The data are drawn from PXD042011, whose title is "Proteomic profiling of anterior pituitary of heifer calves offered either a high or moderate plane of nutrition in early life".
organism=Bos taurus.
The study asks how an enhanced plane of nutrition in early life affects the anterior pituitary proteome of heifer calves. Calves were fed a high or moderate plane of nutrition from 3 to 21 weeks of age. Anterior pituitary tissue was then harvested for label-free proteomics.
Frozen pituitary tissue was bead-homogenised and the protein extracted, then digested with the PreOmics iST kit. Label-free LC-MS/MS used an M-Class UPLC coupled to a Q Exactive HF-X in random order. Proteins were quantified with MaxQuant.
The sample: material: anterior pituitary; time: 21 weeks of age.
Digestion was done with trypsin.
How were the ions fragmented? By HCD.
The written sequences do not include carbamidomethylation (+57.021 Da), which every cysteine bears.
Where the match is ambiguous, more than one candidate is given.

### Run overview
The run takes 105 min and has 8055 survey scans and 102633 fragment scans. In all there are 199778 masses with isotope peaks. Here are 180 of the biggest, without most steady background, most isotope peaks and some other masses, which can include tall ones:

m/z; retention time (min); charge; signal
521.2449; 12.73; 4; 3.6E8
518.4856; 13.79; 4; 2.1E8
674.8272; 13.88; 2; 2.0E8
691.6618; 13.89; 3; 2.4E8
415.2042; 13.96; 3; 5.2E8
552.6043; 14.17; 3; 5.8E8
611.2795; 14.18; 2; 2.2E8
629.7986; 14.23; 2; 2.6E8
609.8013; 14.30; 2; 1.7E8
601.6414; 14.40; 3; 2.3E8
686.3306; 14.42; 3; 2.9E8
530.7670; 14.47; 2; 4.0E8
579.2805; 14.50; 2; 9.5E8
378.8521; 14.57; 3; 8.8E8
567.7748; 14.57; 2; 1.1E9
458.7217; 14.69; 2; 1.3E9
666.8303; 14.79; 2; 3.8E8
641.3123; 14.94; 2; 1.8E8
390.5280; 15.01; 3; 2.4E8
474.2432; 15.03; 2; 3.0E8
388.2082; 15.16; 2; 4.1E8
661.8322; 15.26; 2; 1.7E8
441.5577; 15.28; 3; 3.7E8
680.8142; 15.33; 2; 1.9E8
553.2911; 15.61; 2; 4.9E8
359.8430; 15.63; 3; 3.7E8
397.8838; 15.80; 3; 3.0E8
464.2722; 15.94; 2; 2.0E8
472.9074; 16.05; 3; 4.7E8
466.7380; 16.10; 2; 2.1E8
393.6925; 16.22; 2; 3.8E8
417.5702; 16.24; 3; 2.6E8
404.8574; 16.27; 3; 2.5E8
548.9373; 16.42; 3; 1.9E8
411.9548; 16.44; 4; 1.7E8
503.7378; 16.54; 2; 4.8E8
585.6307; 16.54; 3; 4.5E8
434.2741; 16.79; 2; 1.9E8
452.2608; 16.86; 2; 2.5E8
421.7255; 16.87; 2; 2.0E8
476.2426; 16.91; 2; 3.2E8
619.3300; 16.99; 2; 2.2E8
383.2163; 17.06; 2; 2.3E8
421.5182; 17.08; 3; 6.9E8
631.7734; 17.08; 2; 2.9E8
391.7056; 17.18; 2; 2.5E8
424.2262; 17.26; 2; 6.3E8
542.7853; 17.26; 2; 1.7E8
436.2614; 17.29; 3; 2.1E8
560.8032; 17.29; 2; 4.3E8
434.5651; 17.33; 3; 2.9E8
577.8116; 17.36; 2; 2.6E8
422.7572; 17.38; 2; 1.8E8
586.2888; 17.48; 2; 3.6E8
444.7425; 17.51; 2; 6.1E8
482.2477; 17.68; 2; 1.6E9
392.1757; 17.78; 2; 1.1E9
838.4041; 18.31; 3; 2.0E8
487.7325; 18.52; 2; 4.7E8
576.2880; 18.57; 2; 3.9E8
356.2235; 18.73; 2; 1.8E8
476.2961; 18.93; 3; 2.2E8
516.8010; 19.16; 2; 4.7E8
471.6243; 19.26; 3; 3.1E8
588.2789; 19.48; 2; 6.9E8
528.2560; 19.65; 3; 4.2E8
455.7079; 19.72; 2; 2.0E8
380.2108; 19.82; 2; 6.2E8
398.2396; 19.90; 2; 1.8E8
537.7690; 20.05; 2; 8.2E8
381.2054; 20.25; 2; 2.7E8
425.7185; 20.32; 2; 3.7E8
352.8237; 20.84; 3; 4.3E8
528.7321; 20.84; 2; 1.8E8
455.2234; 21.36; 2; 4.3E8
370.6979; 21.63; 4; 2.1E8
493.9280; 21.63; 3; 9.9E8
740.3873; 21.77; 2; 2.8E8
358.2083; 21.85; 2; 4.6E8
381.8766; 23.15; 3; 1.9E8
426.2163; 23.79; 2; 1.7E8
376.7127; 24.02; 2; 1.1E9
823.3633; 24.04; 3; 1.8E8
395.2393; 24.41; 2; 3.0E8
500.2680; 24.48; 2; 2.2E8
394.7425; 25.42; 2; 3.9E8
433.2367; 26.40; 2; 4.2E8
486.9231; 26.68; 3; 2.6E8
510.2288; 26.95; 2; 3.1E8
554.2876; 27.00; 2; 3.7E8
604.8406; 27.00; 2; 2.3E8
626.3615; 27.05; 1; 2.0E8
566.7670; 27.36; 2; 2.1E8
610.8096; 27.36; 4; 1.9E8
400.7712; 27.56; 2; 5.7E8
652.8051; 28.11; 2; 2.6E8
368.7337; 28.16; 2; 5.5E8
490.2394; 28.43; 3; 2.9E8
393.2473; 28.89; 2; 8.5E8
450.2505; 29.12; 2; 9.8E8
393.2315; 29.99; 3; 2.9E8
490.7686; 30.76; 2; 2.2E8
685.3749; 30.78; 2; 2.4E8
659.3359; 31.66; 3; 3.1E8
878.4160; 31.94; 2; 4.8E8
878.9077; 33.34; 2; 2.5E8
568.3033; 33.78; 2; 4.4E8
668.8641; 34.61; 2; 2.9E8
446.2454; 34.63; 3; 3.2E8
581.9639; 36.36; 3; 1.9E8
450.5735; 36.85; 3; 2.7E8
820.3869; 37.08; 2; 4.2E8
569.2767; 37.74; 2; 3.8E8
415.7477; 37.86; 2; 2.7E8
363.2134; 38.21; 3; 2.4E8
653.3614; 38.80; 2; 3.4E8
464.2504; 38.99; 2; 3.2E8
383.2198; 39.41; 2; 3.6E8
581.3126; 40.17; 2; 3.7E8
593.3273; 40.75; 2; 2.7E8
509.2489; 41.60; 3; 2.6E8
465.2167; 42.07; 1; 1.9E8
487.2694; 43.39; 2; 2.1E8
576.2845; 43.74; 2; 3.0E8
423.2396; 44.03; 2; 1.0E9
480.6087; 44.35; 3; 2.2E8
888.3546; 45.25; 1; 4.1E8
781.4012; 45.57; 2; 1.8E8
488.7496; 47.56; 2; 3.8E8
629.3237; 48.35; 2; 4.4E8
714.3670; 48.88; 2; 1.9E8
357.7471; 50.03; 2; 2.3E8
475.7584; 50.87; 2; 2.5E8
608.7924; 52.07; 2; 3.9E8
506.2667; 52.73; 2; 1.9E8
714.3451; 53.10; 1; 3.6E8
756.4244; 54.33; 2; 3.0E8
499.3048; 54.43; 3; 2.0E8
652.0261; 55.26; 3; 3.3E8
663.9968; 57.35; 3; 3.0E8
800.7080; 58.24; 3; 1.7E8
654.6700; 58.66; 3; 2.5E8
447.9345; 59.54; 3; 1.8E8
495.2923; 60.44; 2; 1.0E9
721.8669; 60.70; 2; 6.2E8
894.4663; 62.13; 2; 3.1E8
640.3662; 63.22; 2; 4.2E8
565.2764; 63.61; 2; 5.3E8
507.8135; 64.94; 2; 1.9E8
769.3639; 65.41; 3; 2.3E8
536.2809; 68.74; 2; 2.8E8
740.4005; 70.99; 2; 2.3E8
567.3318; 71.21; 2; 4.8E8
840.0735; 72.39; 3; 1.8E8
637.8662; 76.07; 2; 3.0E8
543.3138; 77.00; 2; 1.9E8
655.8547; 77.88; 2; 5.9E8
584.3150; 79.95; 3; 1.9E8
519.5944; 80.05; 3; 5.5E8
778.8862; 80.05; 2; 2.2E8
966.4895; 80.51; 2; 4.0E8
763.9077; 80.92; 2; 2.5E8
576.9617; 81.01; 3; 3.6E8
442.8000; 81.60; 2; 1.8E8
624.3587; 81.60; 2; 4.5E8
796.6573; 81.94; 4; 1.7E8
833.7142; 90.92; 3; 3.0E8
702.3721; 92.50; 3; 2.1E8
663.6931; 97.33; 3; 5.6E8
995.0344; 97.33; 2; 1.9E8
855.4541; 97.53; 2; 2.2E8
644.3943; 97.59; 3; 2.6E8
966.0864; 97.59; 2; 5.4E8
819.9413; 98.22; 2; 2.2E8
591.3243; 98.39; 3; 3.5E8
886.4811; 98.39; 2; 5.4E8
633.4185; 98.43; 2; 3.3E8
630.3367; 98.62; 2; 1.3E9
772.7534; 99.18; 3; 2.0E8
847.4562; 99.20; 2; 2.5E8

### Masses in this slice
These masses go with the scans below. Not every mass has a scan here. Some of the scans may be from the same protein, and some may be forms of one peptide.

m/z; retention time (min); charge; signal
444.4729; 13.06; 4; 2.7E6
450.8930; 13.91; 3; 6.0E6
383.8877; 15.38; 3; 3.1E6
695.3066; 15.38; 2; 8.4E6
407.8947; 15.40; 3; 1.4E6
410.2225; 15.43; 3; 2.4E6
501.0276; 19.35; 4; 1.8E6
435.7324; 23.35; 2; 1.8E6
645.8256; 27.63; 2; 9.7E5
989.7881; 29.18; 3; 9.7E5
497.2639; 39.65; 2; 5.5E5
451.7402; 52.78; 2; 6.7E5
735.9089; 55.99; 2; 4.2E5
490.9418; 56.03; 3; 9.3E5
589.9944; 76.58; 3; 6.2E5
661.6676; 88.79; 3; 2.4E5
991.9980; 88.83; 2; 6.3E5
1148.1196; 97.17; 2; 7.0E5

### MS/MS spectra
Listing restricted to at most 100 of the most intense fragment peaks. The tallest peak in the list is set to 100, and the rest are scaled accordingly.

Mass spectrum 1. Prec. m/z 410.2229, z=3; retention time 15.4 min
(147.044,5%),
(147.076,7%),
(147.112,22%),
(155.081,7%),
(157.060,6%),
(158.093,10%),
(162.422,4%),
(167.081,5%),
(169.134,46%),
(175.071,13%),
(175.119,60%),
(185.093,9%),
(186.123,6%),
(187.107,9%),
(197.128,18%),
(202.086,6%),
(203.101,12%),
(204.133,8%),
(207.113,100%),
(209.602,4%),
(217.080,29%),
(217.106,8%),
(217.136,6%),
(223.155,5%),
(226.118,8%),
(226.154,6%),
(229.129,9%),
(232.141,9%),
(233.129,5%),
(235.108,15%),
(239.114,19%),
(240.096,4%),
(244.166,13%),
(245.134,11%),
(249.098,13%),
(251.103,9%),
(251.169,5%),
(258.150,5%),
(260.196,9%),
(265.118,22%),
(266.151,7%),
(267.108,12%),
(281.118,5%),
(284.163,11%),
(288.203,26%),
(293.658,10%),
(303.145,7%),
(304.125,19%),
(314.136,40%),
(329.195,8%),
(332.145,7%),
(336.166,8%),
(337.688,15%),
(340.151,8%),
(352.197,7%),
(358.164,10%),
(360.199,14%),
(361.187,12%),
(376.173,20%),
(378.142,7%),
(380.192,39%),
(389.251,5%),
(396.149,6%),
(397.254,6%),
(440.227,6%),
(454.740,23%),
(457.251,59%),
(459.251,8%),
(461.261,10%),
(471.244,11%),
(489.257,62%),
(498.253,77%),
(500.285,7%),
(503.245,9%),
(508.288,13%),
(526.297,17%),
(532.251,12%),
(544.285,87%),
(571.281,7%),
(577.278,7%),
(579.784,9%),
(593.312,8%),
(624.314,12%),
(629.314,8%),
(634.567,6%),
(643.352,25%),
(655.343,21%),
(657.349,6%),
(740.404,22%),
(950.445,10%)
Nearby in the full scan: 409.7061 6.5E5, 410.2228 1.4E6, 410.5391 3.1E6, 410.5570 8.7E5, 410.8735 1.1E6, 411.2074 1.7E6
Top hit: HTHLPVSPQGR
Confidence: 99%
Explained peaks: {"158.093": "y1-NH3", "175.119": "y1", "229.129": "y4++", "232.141": "y2", "239.114": "b2", "245.134": "b4++", "266.151": "int PVS-H2O", "284.163": "int PVS", "293.658": "b5++", "352.197": "int THL", "358.164": "b3-H2O", "360.199": "y3", "376.173": "b3", "440.227": "y4-NH3", "457.251": "y4", "461.261": "a4", "471.244": "b4-H2O", "489.257": "b4", "544.285": "y5", "643.352": "y6", "740.404": "y7"}

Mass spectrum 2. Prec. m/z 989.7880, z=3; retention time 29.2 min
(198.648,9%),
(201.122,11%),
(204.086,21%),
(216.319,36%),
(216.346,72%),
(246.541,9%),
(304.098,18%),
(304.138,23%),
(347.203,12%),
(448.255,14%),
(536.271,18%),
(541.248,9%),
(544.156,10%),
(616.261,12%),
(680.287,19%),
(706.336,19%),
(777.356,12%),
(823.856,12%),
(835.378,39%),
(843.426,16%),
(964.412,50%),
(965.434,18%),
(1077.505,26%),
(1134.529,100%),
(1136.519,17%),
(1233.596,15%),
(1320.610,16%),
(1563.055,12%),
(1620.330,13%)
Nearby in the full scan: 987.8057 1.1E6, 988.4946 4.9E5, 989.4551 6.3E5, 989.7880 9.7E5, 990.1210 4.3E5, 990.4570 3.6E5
Top hit: LSGGPSTSRPSSSTDNDSVGLEEEETTAR isolated at M+1
Confidence: 90%
Explained peaks: {"201.122": "b2", "347.203": "y3", "448.255": "y4", "706.336": "y6", "823.856": "b17++", "835.378": "y7", "843.426": "b9", "964.412": "y8", "1077.505": "y9", "1134.529": "y10", "1233.596": "y11", "1320.610": "y12"}

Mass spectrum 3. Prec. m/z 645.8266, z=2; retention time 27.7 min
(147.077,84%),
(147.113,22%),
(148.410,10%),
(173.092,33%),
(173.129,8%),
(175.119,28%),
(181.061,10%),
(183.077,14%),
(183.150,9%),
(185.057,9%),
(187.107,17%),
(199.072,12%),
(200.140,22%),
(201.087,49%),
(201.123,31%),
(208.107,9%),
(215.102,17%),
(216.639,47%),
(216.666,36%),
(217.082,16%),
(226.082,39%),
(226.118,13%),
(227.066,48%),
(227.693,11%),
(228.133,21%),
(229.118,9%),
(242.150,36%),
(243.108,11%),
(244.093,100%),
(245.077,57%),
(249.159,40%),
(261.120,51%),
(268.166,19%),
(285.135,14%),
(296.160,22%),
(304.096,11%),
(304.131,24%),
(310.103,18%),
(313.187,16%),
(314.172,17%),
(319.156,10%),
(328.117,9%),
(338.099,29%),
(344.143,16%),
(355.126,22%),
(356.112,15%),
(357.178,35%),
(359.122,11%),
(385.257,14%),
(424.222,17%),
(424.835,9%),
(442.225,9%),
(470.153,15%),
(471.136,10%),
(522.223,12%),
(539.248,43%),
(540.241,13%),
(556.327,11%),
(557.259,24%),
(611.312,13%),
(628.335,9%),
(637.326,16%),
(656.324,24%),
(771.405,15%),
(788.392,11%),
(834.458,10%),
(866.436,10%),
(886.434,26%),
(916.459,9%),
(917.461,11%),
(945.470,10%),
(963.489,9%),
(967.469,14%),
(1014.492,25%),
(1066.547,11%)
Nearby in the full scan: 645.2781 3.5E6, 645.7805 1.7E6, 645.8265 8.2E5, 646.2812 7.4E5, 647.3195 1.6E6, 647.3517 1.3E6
Top hit: YLQDSQGNPLR
Confidence: 90%
Explained peaks: {"175.119": "y1", "249.159": "a2", "385.257": "y3", "556.327": "y5", "771.405": "y7", "886.434": "y8", "1014.492": "y9"}
Looks chimeric with: EALQDVEDENQ (2+, m/z 645.28): y1 147.077, b2 201.087, y2 261.120, b3 314.172, b4 442.225, b5 557.259, b6 656.324

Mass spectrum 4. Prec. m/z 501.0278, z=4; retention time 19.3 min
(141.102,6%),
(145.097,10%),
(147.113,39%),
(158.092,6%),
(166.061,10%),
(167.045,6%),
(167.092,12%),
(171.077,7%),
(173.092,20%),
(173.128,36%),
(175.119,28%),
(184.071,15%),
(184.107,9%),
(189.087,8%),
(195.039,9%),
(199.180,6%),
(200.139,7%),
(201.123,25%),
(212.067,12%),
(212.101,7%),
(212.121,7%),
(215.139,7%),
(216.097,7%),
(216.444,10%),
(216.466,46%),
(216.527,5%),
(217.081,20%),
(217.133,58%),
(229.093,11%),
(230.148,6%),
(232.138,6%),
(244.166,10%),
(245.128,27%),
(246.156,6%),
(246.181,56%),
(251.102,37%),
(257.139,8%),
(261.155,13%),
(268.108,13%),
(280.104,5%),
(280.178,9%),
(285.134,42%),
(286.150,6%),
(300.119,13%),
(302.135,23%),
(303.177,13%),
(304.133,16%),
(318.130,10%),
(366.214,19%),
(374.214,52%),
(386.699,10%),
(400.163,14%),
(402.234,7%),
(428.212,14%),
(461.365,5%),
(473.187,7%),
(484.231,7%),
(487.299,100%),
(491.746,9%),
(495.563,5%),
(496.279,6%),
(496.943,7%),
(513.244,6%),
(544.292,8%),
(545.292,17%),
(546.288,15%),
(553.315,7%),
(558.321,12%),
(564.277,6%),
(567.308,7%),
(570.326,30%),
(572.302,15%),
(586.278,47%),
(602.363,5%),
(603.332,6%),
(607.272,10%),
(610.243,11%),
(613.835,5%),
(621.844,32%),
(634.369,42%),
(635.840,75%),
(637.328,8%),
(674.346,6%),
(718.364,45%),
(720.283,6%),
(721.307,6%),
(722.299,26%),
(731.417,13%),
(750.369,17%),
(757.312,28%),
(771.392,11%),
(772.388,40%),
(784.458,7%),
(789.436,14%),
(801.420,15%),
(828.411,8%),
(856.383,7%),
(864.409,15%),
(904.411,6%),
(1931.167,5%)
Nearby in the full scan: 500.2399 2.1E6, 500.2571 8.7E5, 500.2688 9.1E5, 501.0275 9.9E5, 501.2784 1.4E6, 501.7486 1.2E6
Top hit: SQQRPPSRPVHPFLAAGR
Confidence: 99%
Explained peaks: {"158.092": "y1-NH3", "175.119": "y1", "216.097": "b2", "232.138": "y2", "286.150": "y3-NH3", "303.177": "y3", "366.214": "y7++", "374.214": "y4", "487.299": "y5", "553.315": "y15+++", "567.308": "b10++", "634.369": "y6", "635.840": "b11++", "731.417": "y7"}

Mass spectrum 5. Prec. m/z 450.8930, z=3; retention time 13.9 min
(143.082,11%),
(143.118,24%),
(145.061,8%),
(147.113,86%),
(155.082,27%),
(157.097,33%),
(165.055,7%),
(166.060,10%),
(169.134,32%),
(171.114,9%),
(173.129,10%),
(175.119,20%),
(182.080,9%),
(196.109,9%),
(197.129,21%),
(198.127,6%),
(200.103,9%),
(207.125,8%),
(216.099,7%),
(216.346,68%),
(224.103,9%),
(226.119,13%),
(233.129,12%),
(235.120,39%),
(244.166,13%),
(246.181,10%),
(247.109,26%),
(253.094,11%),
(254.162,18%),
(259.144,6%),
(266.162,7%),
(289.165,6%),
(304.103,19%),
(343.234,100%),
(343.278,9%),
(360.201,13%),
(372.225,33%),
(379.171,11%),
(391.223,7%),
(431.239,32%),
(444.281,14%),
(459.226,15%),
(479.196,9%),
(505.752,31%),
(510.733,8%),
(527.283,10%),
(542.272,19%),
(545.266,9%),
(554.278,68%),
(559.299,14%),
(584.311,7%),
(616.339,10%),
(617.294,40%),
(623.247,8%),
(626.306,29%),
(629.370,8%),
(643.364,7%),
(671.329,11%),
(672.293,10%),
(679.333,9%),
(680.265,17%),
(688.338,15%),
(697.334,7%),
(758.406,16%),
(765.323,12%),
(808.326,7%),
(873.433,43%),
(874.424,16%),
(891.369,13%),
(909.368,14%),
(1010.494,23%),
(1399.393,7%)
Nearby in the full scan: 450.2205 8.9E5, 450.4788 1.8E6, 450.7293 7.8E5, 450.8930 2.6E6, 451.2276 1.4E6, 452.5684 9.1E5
Top hit: VGSPHDENATPVK
Confidence: 99%
Explained peaks: {"147.113": "y1", "157.097": "b2", "226.119": "b3-H2O", "246.181": "y2", "343.234": "y3", "379.171": "int GSPH", "444.281": "y4", "505.752": "y9++", "545.266": "y10-H2O++", "554.278": "y10++", "617.294": "y12-H2O++", "626.306": "y12++", "629.370": "y6", "758.406": "y7", "873.433": "y8", "1010.494": "y9"}

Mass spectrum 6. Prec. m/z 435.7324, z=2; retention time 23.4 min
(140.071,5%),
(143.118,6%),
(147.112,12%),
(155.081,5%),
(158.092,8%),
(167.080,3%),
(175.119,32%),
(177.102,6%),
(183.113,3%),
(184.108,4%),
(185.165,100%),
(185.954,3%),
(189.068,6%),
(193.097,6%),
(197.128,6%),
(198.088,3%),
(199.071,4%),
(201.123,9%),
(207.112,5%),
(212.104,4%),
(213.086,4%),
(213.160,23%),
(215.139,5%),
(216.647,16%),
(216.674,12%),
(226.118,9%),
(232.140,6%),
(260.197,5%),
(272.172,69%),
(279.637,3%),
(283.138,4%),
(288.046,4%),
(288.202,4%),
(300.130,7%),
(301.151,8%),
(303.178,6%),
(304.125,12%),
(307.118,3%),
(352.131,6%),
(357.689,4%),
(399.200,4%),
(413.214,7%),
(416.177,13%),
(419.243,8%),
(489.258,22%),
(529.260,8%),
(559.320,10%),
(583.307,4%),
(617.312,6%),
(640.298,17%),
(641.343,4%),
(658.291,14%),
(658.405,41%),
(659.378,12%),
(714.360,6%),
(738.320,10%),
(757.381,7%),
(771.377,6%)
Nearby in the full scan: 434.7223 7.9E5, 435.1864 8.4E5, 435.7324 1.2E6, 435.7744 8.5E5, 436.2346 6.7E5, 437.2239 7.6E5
Top hit: VGPQWAGR
Confidence: 99%
Explained peaks: {"158.092": "y1-NH3", "175.119": "y1", "232.140": "y2", "303.178": "y3", "357.689": "y6++", "489.258": "y4", "617.312": "y5", "714.360": "y6", "771.377": "y7"}

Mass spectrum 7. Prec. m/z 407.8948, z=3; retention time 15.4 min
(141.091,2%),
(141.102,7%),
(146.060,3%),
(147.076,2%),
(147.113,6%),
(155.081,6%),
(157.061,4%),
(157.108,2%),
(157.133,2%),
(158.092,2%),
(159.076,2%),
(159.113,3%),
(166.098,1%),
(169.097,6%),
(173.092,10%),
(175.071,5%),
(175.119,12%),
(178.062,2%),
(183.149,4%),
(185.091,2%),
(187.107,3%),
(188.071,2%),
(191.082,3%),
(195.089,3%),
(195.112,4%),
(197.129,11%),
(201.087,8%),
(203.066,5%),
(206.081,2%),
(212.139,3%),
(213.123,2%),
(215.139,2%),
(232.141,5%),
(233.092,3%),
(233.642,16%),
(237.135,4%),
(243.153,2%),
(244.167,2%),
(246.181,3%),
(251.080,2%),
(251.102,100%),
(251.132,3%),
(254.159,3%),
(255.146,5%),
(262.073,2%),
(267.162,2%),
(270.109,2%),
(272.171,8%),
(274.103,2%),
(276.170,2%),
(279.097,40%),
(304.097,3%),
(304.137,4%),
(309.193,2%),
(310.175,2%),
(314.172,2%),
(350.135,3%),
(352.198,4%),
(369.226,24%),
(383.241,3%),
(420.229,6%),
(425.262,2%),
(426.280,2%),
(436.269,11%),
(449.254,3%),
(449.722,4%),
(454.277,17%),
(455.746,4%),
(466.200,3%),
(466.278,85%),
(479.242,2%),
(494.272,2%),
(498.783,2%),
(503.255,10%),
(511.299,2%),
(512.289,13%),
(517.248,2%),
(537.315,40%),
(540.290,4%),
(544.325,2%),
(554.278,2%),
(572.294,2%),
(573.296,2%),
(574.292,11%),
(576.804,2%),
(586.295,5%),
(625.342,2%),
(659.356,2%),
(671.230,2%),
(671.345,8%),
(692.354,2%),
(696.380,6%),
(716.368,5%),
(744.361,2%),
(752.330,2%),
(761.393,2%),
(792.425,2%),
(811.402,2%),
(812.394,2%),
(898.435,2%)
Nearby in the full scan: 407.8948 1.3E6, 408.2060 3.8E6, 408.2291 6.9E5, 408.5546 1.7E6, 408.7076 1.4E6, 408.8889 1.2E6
Top hit: RPLSPPAGSSPR
Confidence: 90%
Explained peaks: {"157.108": "y1-H2O", "158.092": "y1-NH3", "175.119": "y1", "237.135": "b2-NH3", "254.159": "b2", "255.146": "y2-NH3", "267.162": "b5-H2O++", "272.171": "y2", "276.170": "b5++", "426.280": "a4", "436.269": "b4-H2O", "454.277": "b4", "503.255": "y5", "574.292": "y6", "671.345": "y7"}
Looks chimeric with: DYAPPPR (2+, m/z 408.21): b2 279.097, b3 350.135, y3 369.226, y4 466.278, y5 537.315

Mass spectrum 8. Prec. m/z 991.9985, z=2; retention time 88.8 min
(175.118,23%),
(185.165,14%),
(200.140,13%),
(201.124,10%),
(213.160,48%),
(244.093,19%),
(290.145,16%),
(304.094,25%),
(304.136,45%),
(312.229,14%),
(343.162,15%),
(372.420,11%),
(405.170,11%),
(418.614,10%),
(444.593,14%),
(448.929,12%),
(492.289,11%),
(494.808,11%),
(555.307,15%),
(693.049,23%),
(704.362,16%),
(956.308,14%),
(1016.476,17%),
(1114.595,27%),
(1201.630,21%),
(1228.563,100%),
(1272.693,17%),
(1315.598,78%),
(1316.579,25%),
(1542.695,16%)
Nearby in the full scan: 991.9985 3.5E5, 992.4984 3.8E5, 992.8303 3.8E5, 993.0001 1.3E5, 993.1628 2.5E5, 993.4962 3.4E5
Top hit: VLVENLSPDTMYEFAVR
Confidence: 99%
Explained peaks: {"175.118": "y1", "185.165": "a2", "201.124": "int LS", "213.160": "b2", "244.093": "int EN", "312.229": "b3", "343.162": "int VEN", "492.289": "y4", "555.307": "b5", "1016.476": "y8", "1228.563": "y10", "1315.598": "y11", "1542.695": "y13"}

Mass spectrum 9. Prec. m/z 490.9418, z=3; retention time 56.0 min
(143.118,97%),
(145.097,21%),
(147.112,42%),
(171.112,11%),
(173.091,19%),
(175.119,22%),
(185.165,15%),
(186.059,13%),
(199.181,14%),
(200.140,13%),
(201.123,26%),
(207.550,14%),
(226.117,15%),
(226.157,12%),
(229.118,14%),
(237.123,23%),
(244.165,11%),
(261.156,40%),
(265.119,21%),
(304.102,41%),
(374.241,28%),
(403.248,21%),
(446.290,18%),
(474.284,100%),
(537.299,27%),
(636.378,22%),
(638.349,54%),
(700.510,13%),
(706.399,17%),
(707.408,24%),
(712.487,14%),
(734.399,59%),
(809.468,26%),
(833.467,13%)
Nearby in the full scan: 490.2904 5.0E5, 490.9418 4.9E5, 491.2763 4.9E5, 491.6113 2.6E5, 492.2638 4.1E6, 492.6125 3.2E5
Top hit: RFVAPYVTYLNK
Confidence: 99%
Explained peaks: {"143.118": "int VA-CO", "147.112": "y1", "171.112": "int VA", "201.123": "int VT", "237.123": "int TY-CO", "261.156": "y2", "265.119": "int TY", "374.241": "y3", "403.248": "b3", "446.290": "a4", "474.284": "b4", "537.299": "y4", "638.349": "y5", "706.399": "a6", "734.399": "b6", "833.467": "b7"}

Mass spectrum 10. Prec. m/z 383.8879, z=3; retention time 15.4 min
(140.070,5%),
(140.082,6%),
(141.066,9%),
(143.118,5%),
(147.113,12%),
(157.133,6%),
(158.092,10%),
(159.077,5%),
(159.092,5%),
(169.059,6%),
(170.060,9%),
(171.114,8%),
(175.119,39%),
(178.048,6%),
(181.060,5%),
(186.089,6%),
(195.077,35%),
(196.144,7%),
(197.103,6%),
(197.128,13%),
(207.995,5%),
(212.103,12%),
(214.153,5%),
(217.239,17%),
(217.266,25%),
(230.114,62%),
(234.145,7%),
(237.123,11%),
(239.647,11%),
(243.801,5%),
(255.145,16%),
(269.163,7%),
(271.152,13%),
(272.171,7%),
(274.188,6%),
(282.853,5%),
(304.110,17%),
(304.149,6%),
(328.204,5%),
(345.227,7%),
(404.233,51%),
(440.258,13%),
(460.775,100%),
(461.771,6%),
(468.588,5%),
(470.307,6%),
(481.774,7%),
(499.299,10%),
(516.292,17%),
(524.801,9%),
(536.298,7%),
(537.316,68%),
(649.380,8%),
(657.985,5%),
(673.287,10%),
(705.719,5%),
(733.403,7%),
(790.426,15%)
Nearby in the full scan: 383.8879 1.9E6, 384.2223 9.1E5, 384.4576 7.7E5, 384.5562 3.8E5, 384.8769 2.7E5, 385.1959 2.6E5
Top hit: TQLGGRPPAPR
Confidence: 99%
Explained peaks: {"143.118": "int LG-CO", "158.092": "y1-NH3", "171.114": "int LG", "175.119": "y1", "212.103": "b2-H2O", "230.114": "b2", "255.145": "y2-NH3", "269.163": "y5++", "271.152": "int GGR", "272.171": "y2", "404.233": "b8++", "440.258": "y4", "460.775": "y9++", "516.292": "y10-NH3++", "524.801": "y10++", "537.316": "y5", "733.403": "y7-NH3", "790.426": "b8-NH3"}

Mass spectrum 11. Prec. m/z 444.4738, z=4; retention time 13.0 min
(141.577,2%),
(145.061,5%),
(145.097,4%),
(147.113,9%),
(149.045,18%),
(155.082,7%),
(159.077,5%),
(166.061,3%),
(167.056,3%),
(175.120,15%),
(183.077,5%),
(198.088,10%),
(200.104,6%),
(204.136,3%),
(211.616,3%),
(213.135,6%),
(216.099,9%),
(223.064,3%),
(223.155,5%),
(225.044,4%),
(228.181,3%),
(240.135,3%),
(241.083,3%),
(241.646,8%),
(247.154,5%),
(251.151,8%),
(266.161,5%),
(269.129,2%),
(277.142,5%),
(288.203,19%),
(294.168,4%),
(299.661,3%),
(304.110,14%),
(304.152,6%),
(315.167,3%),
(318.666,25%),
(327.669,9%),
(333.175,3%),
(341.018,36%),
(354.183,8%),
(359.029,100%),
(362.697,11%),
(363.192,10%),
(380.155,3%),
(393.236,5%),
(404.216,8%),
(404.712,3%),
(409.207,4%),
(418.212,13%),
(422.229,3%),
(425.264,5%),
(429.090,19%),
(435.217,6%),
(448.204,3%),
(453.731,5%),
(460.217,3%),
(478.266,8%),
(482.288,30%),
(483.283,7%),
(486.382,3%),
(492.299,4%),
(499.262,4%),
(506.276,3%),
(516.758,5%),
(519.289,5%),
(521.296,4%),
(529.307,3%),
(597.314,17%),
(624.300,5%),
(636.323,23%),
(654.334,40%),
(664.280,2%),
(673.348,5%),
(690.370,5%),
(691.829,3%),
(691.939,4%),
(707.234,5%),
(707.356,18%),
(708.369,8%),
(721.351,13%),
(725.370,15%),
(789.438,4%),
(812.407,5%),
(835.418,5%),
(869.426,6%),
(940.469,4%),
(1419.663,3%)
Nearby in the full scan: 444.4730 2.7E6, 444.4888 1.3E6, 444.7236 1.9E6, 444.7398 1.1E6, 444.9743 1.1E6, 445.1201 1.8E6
Top hit: HRQVDAQAGSAGDGHLR
Confidence: 99%
Explained peaks: {"145.061": "int GS", "159.077": "int SA", "175.120": "y1", "198.088": "int AGS-H2O", "200.104": "int AQ", "211.616": "b3++", "213.135": "y3++", "216.099": "int AGS", "223.155": "int HL-CO", "241.646": "y4++", "251.151": "int HL", "277.142": "b2-NH3", "288.203": "y2", "294.168": "b2", "318.666": "b5++", "327.669": "y6++", "354.183": "b6++", "363.192": "y7++", "404.216": "b3-H2O", "409.207": "b7-H2O++", "418.212": "b7++", "422.229": "b3", "425.264": "y3", "435.217": "y9++", "453.731": "b8++", "482.288": "y4", "499.262": "int RQVD", "516.758": "b10-H2O++", "521.296": "b4", "597.314": "y5", "636.323": "b5", "654.334": "y6", "707.356": "b6", "725.370": "y7", "812.407": "y8", "835.418": "b7", "869.426": "y9", "940.469": "y10"}
Looks chimeric with: VHRVPAEHKPSQFDK (4+, m/z 444.49): y1 147.113, b3 393.236, y5 624.300, y6 721.351, b7 789.438

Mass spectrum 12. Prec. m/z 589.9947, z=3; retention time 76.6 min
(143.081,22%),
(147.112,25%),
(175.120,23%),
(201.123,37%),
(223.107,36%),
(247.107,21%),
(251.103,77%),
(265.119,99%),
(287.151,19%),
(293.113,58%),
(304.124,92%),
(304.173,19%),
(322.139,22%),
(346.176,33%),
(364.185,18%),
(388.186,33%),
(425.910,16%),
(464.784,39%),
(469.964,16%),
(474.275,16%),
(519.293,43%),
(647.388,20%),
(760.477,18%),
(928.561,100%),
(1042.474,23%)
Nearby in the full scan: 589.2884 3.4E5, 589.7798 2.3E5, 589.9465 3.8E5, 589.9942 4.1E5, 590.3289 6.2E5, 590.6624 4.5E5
Top hit: EYILSYAPALKPFGAK
Confidence: 90%
Explained peaks: {"147.112": "y1", "201.123": "y2-NH3", "223.107": "int SY-CO", "251.103": "int SY", "265.119": "a2", "293.113": "b2", "322.139": "int SYA", "346.176": "int LSY-H2O", "364.185": "int LSY", "388.186": "b3-H2O", "464.784": "y9++", "519.293": "y5", "647.388": "y6", "760.477": "y7", "928.561": "y9"}

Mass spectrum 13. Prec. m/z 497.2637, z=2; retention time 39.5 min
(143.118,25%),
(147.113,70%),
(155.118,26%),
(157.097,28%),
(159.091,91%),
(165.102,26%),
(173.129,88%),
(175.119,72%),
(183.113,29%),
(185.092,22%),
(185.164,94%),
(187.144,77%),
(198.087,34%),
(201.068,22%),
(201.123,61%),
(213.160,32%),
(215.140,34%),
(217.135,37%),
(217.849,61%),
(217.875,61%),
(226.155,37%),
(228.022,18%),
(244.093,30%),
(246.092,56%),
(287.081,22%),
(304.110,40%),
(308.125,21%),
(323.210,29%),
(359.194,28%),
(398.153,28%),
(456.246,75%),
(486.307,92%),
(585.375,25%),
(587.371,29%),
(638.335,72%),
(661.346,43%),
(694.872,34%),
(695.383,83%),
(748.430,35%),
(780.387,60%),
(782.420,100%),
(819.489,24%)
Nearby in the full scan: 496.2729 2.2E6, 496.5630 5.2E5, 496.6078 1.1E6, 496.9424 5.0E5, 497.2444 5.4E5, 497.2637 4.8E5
Top hit: MNYVPLTR
Confidence: 80%
Explained peaks: {"175.119": "y1", "246.092": "b2", "486.307": "y4", "585.375": "y5", "748.430": "y6"}

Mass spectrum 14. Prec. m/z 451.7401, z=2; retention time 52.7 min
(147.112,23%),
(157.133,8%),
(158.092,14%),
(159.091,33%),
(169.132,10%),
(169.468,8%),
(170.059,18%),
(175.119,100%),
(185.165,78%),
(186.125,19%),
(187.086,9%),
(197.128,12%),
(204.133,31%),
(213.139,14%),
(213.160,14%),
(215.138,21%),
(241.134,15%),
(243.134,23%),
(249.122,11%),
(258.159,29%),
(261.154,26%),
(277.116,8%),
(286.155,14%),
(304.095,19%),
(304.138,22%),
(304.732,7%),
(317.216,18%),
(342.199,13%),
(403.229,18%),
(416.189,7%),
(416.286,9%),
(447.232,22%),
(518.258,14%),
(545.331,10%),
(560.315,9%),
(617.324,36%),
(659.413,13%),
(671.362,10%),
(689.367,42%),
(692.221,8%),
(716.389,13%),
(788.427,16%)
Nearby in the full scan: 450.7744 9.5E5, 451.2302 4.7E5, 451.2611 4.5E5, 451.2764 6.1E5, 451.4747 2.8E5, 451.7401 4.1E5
Top hit: WVVDLDR
Confidence: 99%
Explained peaks: {"158.092": "y1-NH3", "159.091": "W immonium", "175.119": "y1", "258.159": "a2", "286.155": "b2", "403.229": "y3", "518.258": "y4", "617.324": "y5", "716.389": "y6"}

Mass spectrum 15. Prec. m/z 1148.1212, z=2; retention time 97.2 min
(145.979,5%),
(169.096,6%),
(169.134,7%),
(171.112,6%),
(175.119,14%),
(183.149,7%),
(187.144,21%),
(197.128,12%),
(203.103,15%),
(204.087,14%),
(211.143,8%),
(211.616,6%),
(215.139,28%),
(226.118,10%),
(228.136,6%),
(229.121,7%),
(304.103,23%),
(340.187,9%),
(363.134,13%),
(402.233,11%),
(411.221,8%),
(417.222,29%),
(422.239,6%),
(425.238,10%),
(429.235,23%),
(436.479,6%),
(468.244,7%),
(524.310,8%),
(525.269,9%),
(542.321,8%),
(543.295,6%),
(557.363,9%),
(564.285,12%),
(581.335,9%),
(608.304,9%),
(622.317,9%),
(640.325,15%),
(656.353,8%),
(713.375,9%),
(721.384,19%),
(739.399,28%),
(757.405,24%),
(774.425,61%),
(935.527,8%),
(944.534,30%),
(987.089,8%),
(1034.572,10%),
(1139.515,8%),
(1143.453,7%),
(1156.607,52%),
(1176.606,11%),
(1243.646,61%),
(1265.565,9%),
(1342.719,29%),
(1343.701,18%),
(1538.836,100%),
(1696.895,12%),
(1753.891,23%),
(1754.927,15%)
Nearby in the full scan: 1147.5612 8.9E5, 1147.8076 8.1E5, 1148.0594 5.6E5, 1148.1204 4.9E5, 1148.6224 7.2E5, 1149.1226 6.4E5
Top hit: TIVDLGGTPVVSPDGLPLFGQGR
Confidence: 99%
Explained peaks: {"171.112": "int LG", "175.119": "y1", "183.149": "int LP-CO", "187.144": "a2", "197.128": "b2-H2O", "211.143": "int LP", "215.139": "b2", "228.136": "int LGG", "411.221": "b4-H2O", "417.222": "y4", "429.235": "b4", "524.310": "b5-H2O", "542.321": "b5", "543.295": "int PLFGQ", "564.285": "y5", "581.335": "b6-H2O", "622.317": "y12++", "656.353": "b7", "721.384": "y14++", "739.399": "b8-H2O", "757.405": "b8", "774.425": "y7", "935.527": "b10-H2O", "944.534": "y9", "1034.572": "b11-H2O", "1156.607": "y11", "1243.646": "y12", "1342.719": "y13", "1538.836": "y15", "1696.895": "y17", "1753.891": "y18"}

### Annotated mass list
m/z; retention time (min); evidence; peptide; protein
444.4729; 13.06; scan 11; HRQVDAQAGSAGDGHLR; FNDC1
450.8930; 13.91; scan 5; VGSPHDENATPVK; FNDC1
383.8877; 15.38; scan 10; TQLGGRPPAPR; FNDC1
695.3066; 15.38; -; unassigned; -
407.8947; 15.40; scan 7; RPLSPPAGSSPR; FNDC1
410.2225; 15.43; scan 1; HTHLPVSPQGR; FNDC1
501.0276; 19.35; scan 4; SQQRPPSRPVHPFLAAGR; FNDC1
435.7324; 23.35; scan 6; VGPQWAGR; FNDC1
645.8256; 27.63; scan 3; YLQDSQGNPLR; FNDC1
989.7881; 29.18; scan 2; LSGGPSTSRPSSSTDNDSVGLEEEETTAR isolated at M+1; FNDC1
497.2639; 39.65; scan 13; MNYVPLTR (uncertain); FNDC1, if the peptide is right
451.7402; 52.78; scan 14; WVVDLDR; FNDC1
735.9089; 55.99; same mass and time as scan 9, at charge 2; RFVAPYVTYLNK; FNDC1
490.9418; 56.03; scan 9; RFVAPYVTYLNK; FNDC1
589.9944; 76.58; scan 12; EYILSYAPALKPFGAK; FNDC1
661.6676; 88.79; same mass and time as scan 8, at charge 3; VLVENLSPDTMYEFAVR; FNDC1
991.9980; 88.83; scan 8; VLVENLSPDTMYEFAVR; FNDC1
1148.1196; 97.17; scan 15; TIVDLGGTPVVSPDGLPLFGQGR; FNDC1

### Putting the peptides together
- Scans 1, 2, 3, 4, 5, 6, 7, 8, 9, 10, 11, 12, 14 and 15: 14 peptides of Fibronectin type III domain-containing protein 1 (FNDC1, E1BI51). These scans cover residues 321-337, 395-410, 494-504, 568-585, 638-666, 987-997, 1119-1135, 1156-1163, 1246-1270, 1374-1380, 1390-1400, 1409-1431 and 1624-1635 of its 1909 residues. Scan 13 may belong here too.